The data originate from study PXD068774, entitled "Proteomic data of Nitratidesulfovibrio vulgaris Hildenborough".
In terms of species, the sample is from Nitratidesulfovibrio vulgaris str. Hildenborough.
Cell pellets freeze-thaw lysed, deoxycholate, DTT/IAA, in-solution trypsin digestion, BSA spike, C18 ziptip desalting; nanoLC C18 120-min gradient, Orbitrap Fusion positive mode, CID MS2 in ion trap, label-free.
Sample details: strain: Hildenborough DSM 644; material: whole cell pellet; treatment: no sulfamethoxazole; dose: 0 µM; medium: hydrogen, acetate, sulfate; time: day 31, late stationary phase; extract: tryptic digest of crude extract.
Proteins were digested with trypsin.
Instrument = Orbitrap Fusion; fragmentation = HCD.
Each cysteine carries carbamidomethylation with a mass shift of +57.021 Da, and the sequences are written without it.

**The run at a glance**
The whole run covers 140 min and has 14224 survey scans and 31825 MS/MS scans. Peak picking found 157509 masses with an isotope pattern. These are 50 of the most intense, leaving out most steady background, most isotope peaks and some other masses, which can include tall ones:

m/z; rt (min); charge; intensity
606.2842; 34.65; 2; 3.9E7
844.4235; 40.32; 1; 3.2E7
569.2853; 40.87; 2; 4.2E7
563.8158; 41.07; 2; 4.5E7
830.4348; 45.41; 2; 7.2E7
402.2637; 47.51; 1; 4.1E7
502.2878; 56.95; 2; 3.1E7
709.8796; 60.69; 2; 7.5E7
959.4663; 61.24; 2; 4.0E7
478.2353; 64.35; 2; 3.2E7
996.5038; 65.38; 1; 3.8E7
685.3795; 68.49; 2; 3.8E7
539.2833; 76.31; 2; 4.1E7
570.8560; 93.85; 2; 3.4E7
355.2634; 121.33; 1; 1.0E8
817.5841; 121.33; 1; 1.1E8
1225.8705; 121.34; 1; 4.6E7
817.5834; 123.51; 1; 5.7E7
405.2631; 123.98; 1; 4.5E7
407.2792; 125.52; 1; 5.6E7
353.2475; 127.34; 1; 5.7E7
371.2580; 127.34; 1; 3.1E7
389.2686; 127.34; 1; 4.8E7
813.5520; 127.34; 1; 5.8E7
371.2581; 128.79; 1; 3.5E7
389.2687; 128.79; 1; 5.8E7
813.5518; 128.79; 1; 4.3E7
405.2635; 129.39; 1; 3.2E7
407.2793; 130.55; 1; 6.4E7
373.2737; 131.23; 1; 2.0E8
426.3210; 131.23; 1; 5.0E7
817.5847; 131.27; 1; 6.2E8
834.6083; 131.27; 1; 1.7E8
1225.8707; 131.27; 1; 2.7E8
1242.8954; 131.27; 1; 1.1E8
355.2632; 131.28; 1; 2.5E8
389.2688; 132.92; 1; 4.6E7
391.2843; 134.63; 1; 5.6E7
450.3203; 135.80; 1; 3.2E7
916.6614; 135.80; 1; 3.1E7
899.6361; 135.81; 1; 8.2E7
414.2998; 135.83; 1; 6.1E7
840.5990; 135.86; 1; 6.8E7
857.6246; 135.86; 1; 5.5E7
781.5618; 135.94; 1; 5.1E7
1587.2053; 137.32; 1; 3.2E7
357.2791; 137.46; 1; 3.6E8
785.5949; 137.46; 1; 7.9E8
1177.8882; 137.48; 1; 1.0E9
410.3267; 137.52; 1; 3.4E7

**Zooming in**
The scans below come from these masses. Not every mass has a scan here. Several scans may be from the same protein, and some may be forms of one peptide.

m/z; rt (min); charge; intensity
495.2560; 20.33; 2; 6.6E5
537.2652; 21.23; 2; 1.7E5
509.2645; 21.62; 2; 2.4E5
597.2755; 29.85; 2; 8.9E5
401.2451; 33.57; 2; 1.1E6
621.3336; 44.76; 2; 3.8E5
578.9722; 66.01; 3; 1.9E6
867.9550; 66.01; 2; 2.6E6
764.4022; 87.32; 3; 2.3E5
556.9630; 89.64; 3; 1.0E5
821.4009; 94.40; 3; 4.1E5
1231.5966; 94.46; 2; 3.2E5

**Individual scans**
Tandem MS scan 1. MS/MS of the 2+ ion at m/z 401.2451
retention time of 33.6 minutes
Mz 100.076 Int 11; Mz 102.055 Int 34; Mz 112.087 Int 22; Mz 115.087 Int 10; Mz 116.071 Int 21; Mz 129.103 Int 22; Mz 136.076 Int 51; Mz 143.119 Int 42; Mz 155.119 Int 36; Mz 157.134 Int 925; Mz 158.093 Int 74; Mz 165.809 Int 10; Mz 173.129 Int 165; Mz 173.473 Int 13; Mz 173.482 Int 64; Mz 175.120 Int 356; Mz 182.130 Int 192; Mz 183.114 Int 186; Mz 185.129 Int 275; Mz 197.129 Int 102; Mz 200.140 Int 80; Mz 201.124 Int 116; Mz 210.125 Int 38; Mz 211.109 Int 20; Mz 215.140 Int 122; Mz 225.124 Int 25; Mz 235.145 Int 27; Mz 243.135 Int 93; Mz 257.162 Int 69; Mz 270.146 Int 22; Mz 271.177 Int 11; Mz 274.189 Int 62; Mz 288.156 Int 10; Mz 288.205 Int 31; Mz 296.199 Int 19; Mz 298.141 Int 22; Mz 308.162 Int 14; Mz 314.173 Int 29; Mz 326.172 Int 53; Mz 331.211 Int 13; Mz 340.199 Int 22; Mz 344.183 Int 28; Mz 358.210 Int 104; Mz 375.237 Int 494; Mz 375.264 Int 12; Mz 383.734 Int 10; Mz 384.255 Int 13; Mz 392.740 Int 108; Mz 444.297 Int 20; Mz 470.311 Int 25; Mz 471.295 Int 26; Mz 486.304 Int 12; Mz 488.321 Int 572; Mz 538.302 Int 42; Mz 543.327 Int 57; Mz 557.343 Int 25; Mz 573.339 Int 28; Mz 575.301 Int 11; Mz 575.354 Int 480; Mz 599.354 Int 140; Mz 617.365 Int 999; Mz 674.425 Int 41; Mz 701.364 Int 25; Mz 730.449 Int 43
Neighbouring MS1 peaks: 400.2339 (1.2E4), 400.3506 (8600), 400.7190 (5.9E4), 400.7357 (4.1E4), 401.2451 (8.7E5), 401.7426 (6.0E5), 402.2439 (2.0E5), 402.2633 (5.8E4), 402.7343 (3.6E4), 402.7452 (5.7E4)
Peak assignments:
175.120 → y1 +R
274.189 → y2 +V
375.237 → y3 +T
488.321 → y4 +I
617.365 → y5 +E
730.449 → y6 +L
185.129 → b2 +AL
314.173 → b3 +E
158.093 → y1-NH3
257.162 → y2-NH3
358.210 → y3-NH3
470.311 → y4-H2O
471.295 → y4-NH3
599.354 → y5-H2O
157.134 → a2
173.129 → internal-TV-CO
183.114 → internal-TV-H2O
197.129 → internal-IT-H2O
201.124 → internal-TV
215.140 → internal-IT
225.124 → internal-LE-H2O
243.135 → internal-LE
326.172 → internal-EIT-H2O
344.183 → internal-EIT
102.055 → imm E
112.087 → imm R-NH3
Ranking:
1. ALEITVR (near certain, 99%)
From: Lipoprotein, putative (DVU_2428, Q729C3)

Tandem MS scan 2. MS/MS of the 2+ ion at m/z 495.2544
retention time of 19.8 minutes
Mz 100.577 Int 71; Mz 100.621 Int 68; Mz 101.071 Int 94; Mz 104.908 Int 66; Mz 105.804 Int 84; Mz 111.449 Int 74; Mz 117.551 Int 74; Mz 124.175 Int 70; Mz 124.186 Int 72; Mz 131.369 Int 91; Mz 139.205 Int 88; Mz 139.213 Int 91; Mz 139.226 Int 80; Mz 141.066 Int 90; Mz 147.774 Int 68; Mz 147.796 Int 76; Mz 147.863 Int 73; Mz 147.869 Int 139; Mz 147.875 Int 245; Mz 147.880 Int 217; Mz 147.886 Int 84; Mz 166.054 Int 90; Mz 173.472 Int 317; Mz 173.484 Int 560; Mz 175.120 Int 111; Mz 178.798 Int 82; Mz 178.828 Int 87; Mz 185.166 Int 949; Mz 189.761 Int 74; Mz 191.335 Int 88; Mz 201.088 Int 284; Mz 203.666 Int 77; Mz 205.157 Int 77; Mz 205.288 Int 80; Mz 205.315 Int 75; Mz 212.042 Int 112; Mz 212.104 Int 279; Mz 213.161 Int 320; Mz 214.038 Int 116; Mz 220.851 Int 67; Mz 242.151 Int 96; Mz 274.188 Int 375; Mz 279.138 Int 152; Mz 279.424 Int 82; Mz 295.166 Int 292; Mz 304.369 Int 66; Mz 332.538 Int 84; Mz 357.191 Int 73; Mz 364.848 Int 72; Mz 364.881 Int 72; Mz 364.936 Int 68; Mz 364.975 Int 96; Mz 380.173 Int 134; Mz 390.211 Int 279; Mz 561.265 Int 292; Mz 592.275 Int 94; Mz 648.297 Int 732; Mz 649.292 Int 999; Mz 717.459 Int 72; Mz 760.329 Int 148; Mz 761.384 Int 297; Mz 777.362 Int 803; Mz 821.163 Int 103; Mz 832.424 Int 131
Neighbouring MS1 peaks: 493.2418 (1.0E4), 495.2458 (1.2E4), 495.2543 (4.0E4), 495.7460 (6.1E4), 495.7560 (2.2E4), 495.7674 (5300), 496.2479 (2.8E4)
Peak assignments:
175.120 → y1 +R
390.211 → y4 +GSA
592.275 → y6 +SD
649.292 → y7 +G
213.161 → b2 +VL
760.329 → y8-NH3
380.173 → y8-H2O^2
185.166 → a2
101.071 → imm Q
Ranking:
1. VLQGSDGSAR (near certain, 99%)
From: Lipoprotein, putative (DVU_2428, Q729C3)
Probable co-eluting peptide: GTALSGDDVR (2+), giving y2 274.188, y5 561.265, y6 648.297, y7 761.384, y8 832.424

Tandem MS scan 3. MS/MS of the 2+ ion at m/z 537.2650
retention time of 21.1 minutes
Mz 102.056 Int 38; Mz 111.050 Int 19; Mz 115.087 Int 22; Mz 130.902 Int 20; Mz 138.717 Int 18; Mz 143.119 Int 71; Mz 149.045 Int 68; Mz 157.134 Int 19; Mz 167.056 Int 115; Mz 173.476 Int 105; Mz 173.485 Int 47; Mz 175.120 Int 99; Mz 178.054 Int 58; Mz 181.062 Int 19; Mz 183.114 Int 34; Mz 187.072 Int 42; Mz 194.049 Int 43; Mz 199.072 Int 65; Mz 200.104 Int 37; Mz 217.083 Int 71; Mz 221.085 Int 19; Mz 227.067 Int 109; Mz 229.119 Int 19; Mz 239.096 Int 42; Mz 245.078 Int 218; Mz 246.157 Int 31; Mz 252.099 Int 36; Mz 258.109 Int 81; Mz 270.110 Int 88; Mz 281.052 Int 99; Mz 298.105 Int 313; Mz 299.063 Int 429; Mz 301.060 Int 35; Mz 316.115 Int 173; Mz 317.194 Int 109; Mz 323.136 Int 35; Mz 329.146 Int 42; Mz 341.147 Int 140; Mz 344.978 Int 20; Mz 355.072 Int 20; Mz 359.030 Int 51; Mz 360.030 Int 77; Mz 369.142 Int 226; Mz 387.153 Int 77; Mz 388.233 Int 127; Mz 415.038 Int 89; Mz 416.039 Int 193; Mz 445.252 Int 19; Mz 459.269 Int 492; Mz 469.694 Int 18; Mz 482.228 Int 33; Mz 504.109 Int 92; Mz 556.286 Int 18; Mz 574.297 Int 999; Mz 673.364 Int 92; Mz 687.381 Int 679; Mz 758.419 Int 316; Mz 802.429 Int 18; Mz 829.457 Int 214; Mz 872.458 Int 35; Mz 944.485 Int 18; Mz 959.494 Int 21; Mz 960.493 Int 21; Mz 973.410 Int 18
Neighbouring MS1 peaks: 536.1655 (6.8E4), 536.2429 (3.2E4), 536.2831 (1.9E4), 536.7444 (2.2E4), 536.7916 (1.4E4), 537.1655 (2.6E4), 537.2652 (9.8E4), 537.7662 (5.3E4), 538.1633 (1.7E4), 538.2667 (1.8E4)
Peak assignments:
175.120 → y1 +R
246.157 → y2 +A
317.194 → y3 +A
388.233 → y4 +A
459.269 → y5 +A
574.297 → y6 +D
687.381 → y7 +L
758.419 → y8 +A
829.457 → y9 +A
944.485 → y10 +D
245.078 → b2 +ED
316.115 → b3 +A
387.153 → b4 +A
556.286 → y6-H2O
227.067 → b2-H2O
298.105 → b3-H2O
369.142 → b4-H2O
482.228 → b5-H2O
102.056 → a1
217.083 → a2
187.072 → internal-DA
229.119 → internal-LD
258.109 → internal-DAA
329.146 → internal-DAAA
Ranking:
1. EDAALDAAAAR (near certain, 99%)
From: Cell division initiation protein DivIVA (divIVA, Q72CB0)

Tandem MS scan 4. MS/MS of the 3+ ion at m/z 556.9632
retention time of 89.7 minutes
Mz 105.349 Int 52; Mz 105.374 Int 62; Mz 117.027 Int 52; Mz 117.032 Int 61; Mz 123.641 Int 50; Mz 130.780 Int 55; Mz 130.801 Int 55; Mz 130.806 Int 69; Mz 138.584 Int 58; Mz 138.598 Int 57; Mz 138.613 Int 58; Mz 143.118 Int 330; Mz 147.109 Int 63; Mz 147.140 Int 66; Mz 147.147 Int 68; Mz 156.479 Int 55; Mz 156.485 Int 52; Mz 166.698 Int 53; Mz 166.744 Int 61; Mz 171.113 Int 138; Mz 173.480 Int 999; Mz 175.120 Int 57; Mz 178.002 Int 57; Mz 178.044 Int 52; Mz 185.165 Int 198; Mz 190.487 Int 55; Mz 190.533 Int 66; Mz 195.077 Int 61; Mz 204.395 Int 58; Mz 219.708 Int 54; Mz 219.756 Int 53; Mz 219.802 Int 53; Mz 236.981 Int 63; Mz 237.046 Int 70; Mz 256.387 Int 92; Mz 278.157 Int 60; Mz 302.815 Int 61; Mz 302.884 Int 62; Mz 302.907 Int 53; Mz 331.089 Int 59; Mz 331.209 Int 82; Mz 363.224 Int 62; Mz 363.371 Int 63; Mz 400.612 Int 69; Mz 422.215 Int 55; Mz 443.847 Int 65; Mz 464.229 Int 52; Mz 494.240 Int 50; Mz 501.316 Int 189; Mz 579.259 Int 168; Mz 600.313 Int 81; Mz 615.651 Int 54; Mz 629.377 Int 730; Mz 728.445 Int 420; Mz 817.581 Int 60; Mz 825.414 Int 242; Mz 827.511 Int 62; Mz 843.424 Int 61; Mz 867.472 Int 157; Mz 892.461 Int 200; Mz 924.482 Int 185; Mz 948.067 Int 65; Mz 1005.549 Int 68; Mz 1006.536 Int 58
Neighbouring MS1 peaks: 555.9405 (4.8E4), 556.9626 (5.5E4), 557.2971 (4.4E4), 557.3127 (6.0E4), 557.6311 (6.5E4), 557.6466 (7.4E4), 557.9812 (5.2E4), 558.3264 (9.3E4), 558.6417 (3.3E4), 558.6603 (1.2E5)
Peak assignments:
175.120 → y1 +R
464.229 → y4 +MSA
579.259 → y5 +D
892.461 → y8 +SLL
1005.549 → y9 +L
171.113 → b2 +AV
143.118 → a2
Ranking:
1. AVVEQHLSLLDMSAR (very likely, 90%)
From: Cell division initiation protein DivIVA (divIVA, Q72CB0)
Probable co-eluting peptide: LGGNSLAETVVAGGIVGR (3+), giving y3 331.209, y5 501.316, y7 629.377, y8 728.445, y9 827.511, b9 843.424

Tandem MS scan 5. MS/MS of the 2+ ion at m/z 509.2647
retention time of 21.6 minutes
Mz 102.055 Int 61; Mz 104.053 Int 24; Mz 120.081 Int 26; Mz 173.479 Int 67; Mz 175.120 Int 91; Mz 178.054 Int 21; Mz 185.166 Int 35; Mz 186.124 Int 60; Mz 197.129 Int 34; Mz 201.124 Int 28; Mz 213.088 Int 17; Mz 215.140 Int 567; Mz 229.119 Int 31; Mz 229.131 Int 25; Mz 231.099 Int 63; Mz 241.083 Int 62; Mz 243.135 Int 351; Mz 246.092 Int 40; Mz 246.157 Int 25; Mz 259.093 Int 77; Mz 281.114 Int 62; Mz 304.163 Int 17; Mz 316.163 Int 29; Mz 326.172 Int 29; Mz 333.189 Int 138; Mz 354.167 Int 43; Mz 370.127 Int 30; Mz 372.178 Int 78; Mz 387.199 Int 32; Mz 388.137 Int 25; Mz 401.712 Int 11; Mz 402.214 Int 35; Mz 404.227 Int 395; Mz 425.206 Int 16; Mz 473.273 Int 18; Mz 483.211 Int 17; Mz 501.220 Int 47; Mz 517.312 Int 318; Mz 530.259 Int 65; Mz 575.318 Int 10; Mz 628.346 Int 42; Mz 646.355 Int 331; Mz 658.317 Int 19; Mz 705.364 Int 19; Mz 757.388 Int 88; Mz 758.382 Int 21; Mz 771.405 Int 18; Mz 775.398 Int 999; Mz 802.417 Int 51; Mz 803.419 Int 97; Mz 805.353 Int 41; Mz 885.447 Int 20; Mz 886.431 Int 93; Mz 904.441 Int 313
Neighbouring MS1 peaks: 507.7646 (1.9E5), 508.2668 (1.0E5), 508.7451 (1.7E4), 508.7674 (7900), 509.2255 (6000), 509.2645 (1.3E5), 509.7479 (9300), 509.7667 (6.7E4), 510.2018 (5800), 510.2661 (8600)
Peak assignments:
175.120 → y1 +R
246.157 → y2 +A
333.189 → y3 +S
404.227 → y4 +A
517.312 → y5 +I
646.355 → y6 +E
775.398 → y7 +E
904.441 → y8 +E
243.135 → b2 +LE
372.178 → b3 +E
501.220 → b4 +E
229.131 → y2-NH3
316.163 → y3-NH3
387.199 → y4-NH3
628.346 → y6-H2O
757.388 → y7-H2O
886.431 → y8-H2O
354.167 → b3-H2O
483.211 → b4-H2O
215.140 → a2
231.099 → internal-EE-CO
241.083 → internal-EE-H2O
259.093 → internal-EE
370.127 → internal-EEE-H2O
388.137 → internal-EEE
102.055 → imm E
Ranking:
1. LEEEIASAR (near certain, 99%)
From: Cell division initiation protein DivIVA (divIVA, Q72CB0)

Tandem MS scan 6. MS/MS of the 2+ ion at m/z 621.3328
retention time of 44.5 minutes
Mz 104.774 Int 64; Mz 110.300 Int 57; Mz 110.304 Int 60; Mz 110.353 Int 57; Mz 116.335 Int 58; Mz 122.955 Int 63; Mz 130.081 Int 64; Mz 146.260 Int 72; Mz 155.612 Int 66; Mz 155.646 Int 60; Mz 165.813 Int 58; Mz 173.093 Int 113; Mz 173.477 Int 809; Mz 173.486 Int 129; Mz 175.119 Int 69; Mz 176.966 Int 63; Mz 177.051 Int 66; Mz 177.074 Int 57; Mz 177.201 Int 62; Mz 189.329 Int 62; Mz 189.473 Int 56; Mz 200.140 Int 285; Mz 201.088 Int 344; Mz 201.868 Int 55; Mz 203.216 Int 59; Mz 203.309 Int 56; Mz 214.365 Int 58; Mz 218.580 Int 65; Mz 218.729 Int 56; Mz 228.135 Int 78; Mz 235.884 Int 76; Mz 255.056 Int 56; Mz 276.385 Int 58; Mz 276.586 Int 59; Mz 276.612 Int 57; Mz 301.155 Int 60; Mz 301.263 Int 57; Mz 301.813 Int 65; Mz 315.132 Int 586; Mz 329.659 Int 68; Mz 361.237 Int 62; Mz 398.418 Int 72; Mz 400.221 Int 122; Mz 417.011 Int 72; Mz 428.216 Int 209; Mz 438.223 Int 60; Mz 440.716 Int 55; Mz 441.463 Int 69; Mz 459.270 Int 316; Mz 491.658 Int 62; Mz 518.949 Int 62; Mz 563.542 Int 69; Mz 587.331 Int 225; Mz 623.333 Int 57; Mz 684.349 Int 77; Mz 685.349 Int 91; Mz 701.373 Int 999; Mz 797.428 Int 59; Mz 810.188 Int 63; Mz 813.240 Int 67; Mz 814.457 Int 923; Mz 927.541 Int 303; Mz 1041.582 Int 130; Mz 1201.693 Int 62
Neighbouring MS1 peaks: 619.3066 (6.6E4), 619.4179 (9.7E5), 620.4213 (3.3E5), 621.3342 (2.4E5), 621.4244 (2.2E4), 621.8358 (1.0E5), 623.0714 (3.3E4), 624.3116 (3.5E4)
Peak assignments:
175.119 → y1 +R
459.270 → y4 +GNL
587.331 → y5 +Q
701.373 → y6 +N
814.457 → y7 +L
927.541 → y8 +L
1041.582 → y9 +N
201.088 → b2 +AE
315.132 → b3 +N
428.216 → b4 +L
684.349 → y6-NH3
797.428 → y7-NH3
173.093 → a2
400.221 → a4
200.140 → internal-NL-CO
228.135 → internal-NL
Ranking:
1. AENLLNQGNLR (near certain, 99%)
From: Cell division initiation protein DivIVA (divIVA, Q72CB0)

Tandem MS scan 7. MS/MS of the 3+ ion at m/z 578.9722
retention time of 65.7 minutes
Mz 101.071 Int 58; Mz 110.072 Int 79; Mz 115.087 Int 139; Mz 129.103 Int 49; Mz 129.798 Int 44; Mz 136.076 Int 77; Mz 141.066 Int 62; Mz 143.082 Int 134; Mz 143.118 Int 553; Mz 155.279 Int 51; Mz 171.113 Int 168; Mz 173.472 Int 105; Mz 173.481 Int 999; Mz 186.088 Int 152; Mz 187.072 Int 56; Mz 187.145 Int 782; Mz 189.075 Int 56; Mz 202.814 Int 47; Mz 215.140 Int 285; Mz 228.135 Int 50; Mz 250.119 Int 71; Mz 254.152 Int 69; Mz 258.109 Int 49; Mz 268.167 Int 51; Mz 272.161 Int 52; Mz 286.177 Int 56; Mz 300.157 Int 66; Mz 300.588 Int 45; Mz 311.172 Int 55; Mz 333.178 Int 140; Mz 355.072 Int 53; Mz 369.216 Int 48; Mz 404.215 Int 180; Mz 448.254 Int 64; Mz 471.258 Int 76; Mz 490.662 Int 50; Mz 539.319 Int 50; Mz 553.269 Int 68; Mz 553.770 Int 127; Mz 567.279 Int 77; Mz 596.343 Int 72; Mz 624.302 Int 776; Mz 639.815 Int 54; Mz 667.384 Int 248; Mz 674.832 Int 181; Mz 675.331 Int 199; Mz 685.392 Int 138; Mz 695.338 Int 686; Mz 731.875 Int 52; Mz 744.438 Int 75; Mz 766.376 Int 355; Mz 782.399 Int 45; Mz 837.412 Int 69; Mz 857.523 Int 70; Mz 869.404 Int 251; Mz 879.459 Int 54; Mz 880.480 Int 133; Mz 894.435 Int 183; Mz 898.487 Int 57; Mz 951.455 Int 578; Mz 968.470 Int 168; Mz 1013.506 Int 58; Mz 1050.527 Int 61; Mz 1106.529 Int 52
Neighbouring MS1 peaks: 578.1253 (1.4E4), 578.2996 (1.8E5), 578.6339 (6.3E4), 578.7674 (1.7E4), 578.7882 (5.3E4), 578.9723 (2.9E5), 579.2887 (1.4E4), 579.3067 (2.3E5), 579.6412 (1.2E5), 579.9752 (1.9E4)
Peak assignments:
333.178 → y3 +GEK
404.215 → y4 +A
567.279 → y5 +Y
624.302 → y6 +G
695.338 → y7 +A
766.376 → y8 +A
837.412 → y9 +A
894.435 → y10 +G
951.455 → y11 +G
1050.527 → y12 +V
215.140 → b2 +TL
286.177 → b3 +A
685.392 → b8
129.103 → y1-H2O
268.167 → b3-H2O
369.216 → b4-H2O
539.319 → b6-H2O
596.343 → b7-H2O
667.384 → b8-H2O
187.145 → a2
115.087 → internal-AA-CO
143.082 → internal-AA
143.118 → internal-LG-CO
171.113 → internal-LG
186.088 → internal-GGA
187.072 → internal-GE
228.135 → internal-LGG
254.152 → internal-TLG-H2O
258.109 → internal-AGE
272.161 → internal-TLG
136.076 → imm Y
Ranking:
1. TLATLGGAVGGAAAGYAGEK (near certain, 99%)
From: Lipoprotein, putative (DVU_2428, Q729C3)

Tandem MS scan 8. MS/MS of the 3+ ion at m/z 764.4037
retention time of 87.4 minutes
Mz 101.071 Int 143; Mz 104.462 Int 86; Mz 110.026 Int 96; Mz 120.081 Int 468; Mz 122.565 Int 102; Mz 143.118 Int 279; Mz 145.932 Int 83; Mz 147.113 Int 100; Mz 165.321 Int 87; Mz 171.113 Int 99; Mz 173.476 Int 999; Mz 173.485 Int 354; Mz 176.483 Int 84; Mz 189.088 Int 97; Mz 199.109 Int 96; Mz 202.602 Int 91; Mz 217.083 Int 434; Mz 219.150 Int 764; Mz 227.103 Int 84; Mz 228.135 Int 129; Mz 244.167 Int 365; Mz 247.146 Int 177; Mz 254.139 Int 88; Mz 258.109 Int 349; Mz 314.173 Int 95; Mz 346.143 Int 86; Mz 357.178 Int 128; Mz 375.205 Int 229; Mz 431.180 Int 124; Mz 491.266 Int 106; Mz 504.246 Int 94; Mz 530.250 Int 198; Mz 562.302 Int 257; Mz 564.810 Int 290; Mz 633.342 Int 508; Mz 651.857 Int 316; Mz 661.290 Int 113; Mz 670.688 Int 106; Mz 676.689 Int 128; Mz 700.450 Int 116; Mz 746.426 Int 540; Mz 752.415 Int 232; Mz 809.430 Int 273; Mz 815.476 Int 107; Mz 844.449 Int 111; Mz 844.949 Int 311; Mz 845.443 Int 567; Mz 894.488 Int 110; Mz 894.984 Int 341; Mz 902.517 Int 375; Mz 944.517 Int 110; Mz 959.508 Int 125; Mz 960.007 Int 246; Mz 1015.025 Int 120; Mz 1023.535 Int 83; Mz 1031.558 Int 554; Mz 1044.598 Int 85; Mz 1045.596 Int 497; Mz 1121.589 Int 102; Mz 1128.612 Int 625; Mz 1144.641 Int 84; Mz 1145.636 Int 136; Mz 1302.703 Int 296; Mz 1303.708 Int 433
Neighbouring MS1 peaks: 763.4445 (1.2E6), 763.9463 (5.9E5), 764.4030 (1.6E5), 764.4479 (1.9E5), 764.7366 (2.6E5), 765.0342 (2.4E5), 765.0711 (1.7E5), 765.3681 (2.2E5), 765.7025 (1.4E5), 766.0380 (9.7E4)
Peak assignments:
700.450 → y7
815.476 → y8 +D
944.517 → y9 +E
1031.558 → y10 +S
1144.641 → y11 +L
1302.703 → y13 +GT
651.857 → y13^2
809.430 → y16^2 +DTV
844.949 → y17^2 +A
894.488 → y18^2 +V
247.146 → b2 +FV
375.205 → b3 +Q
504.246 → b4 +E
1023.535 → b20^2
1015.025 → b20-NH3^2
219.150 → a2
357.178 → internal-VQE
101.071 → imm Q
120.081 → imm F
845.443 → y17^2+i
1303.708 → y13+i
Ranking:
1. FVQEVADTVGTLSEDKAALAAR (near certain, 99%)
From: Cell division initiation protein DivIVA (divIVA, Q72CB0)
Probable co-eluting peptide: SEVDVMMGTGGTPEGVLAACAIK (3+), giving y1 147.113, b2 217.083, b4 431.180, y4 491.266, b5 530.250, y5 562.302, y6 633.342, b6 661.290, y7 746.426, y9 902.517, y11 1128.612

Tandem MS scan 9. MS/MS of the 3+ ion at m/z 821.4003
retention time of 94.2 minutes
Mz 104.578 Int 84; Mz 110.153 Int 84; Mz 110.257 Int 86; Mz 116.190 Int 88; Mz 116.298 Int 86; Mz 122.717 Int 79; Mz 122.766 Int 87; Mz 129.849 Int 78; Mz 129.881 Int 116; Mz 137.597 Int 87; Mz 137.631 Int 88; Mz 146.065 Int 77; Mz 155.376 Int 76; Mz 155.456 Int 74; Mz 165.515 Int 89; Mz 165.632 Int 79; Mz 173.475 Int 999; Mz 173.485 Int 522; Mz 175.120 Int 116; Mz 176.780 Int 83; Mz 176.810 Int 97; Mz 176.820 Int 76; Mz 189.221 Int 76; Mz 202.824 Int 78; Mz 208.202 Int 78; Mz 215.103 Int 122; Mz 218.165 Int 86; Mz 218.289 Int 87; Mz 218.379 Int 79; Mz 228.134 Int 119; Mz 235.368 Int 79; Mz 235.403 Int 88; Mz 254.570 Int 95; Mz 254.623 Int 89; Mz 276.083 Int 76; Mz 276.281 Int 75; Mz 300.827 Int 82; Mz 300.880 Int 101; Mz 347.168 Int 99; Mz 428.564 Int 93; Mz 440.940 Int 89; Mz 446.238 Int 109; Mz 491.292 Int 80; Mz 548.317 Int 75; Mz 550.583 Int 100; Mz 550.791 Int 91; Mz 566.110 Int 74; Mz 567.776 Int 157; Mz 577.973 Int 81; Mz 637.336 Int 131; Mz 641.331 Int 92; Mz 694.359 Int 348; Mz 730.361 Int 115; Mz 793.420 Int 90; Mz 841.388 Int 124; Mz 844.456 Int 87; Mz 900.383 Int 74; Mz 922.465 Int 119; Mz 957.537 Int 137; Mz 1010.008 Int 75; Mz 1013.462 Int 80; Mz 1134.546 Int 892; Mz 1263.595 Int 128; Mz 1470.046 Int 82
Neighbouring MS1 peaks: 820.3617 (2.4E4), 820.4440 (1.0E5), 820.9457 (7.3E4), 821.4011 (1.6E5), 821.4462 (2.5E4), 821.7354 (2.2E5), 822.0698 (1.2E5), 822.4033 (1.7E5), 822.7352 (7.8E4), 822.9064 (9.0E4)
Peak assignments:
175.120 → y1 +R
347.168 → y3 +GD
446.238 → y4 +V
694.359 → y6 +FT
793.420 → y7 +V
922.465 → y8 +E
1134.546 → y10 +PD
567.776 → y10^2
1263.595 → y11 +E
641.331 → b6
841.388 → b8-H2O
Ranking:
1. LENGQVMSIVQEPDEVFTVGDR (very likely, 90%)
From: Lipoprotein, putative (DVU_2428, Q729C3)

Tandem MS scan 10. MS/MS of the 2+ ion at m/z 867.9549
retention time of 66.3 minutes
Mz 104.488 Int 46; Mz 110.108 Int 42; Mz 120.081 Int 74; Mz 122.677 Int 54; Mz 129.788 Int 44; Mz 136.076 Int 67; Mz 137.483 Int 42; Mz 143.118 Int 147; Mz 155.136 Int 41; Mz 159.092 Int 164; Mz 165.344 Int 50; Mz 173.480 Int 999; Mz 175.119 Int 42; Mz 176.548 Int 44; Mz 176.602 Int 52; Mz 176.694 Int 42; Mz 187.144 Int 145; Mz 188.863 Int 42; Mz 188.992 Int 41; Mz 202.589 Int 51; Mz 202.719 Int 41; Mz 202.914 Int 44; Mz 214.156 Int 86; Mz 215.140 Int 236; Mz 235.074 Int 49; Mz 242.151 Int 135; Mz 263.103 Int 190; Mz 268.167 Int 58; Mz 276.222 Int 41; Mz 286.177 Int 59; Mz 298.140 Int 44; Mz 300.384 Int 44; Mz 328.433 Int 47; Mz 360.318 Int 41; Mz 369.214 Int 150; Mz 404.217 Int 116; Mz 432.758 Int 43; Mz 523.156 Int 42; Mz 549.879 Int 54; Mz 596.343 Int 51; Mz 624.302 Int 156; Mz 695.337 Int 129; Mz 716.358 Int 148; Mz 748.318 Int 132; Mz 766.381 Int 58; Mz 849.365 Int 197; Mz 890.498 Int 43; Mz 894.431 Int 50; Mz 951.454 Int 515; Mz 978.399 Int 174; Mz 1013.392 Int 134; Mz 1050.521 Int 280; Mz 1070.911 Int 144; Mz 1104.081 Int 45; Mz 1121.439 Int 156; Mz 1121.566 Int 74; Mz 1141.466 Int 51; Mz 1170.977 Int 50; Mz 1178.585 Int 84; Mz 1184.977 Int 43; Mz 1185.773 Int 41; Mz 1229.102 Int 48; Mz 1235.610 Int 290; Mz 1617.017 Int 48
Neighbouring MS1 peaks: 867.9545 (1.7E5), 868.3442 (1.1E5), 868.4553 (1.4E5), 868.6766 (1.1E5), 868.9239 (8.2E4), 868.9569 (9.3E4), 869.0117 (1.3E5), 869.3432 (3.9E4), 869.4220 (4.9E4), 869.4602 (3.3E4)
Same neutral mass as scan 7, in a different charge state. Shared peaks include scan 7's b3, y4, y6, y7, y8, y10, y11 and y12.
Peak assignments:
404.217 → y4
624.302 → y6 +GY
695.337 → y7 +A
766.381 → y8 +A
894.431 → y10 +GA
951.454 → y11 +G
1050.521 → y12 +V
1121.566 → y13 +A
1178.585 → y14 +G
1235.610 → y15 +G
215.140 → b2 +TL
286.177 → b3 +A
716.358 → y17-H2O^2
268.167 → b3-H2O
369.214 → b4-H2O
596.343 → b7-H2O
187.144 → a2
136.076 → imm Y
Ranking:
1. TLATLGGAVGGAAAGYAGEK (near certain, 99%)
From: Lipoprotein, putative (DVU_2428, Q729C3)

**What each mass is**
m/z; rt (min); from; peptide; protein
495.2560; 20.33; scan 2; VLQGSDGSAR; Lipoprotein, putative (Q729C3)
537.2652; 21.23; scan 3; EDAALDAAAAR; divIVA
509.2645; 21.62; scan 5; LEEEIASAR; divIVA
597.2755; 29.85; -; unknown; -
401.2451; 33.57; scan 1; ALEITVR; Lipoprotein, putative (Q729C3)
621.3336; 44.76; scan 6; AENLLNQGNLR; divIVA
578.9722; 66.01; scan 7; TLATLGGAVGGAAAGYAGEK; Lipoprotein, putative (Q729C3)
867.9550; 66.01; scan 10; TLATLGGAVGGAAAGYAGEK; Lipoprotein, putative (Q729C3)
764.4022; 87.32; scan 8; FVQEVADTVGTLSEDKAALAAR; divIVA
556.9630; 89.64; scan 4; AVVEQHLSLLDMSAR; divIVA
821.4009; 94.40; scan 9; LENGQVMSIVQEPDEVFTVGDR; Lipoprotein, putative (Q729C3)
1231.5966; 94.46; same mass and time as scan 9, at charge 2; LENGQVMSIVQEPDEVFTVGDR; Lipoprotein, putative (Q729C3)

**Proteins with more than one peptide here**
- Scans 1, 2, 7, 9 and 10: 4 peptides of Lipoprotein, putative (DVU_2428, Q729C3). These scans cover residues 83-102, 109-137 and 140-149 of its 152 residues.
- Scans 3, 4, 5, 6 and 8: 5 peptides of Cell division initiation protein DivIVA (divIVA, Q72CB0). These scans cover residues 28-49, 100-110, 114-122 and 134-159 of its 169 residues.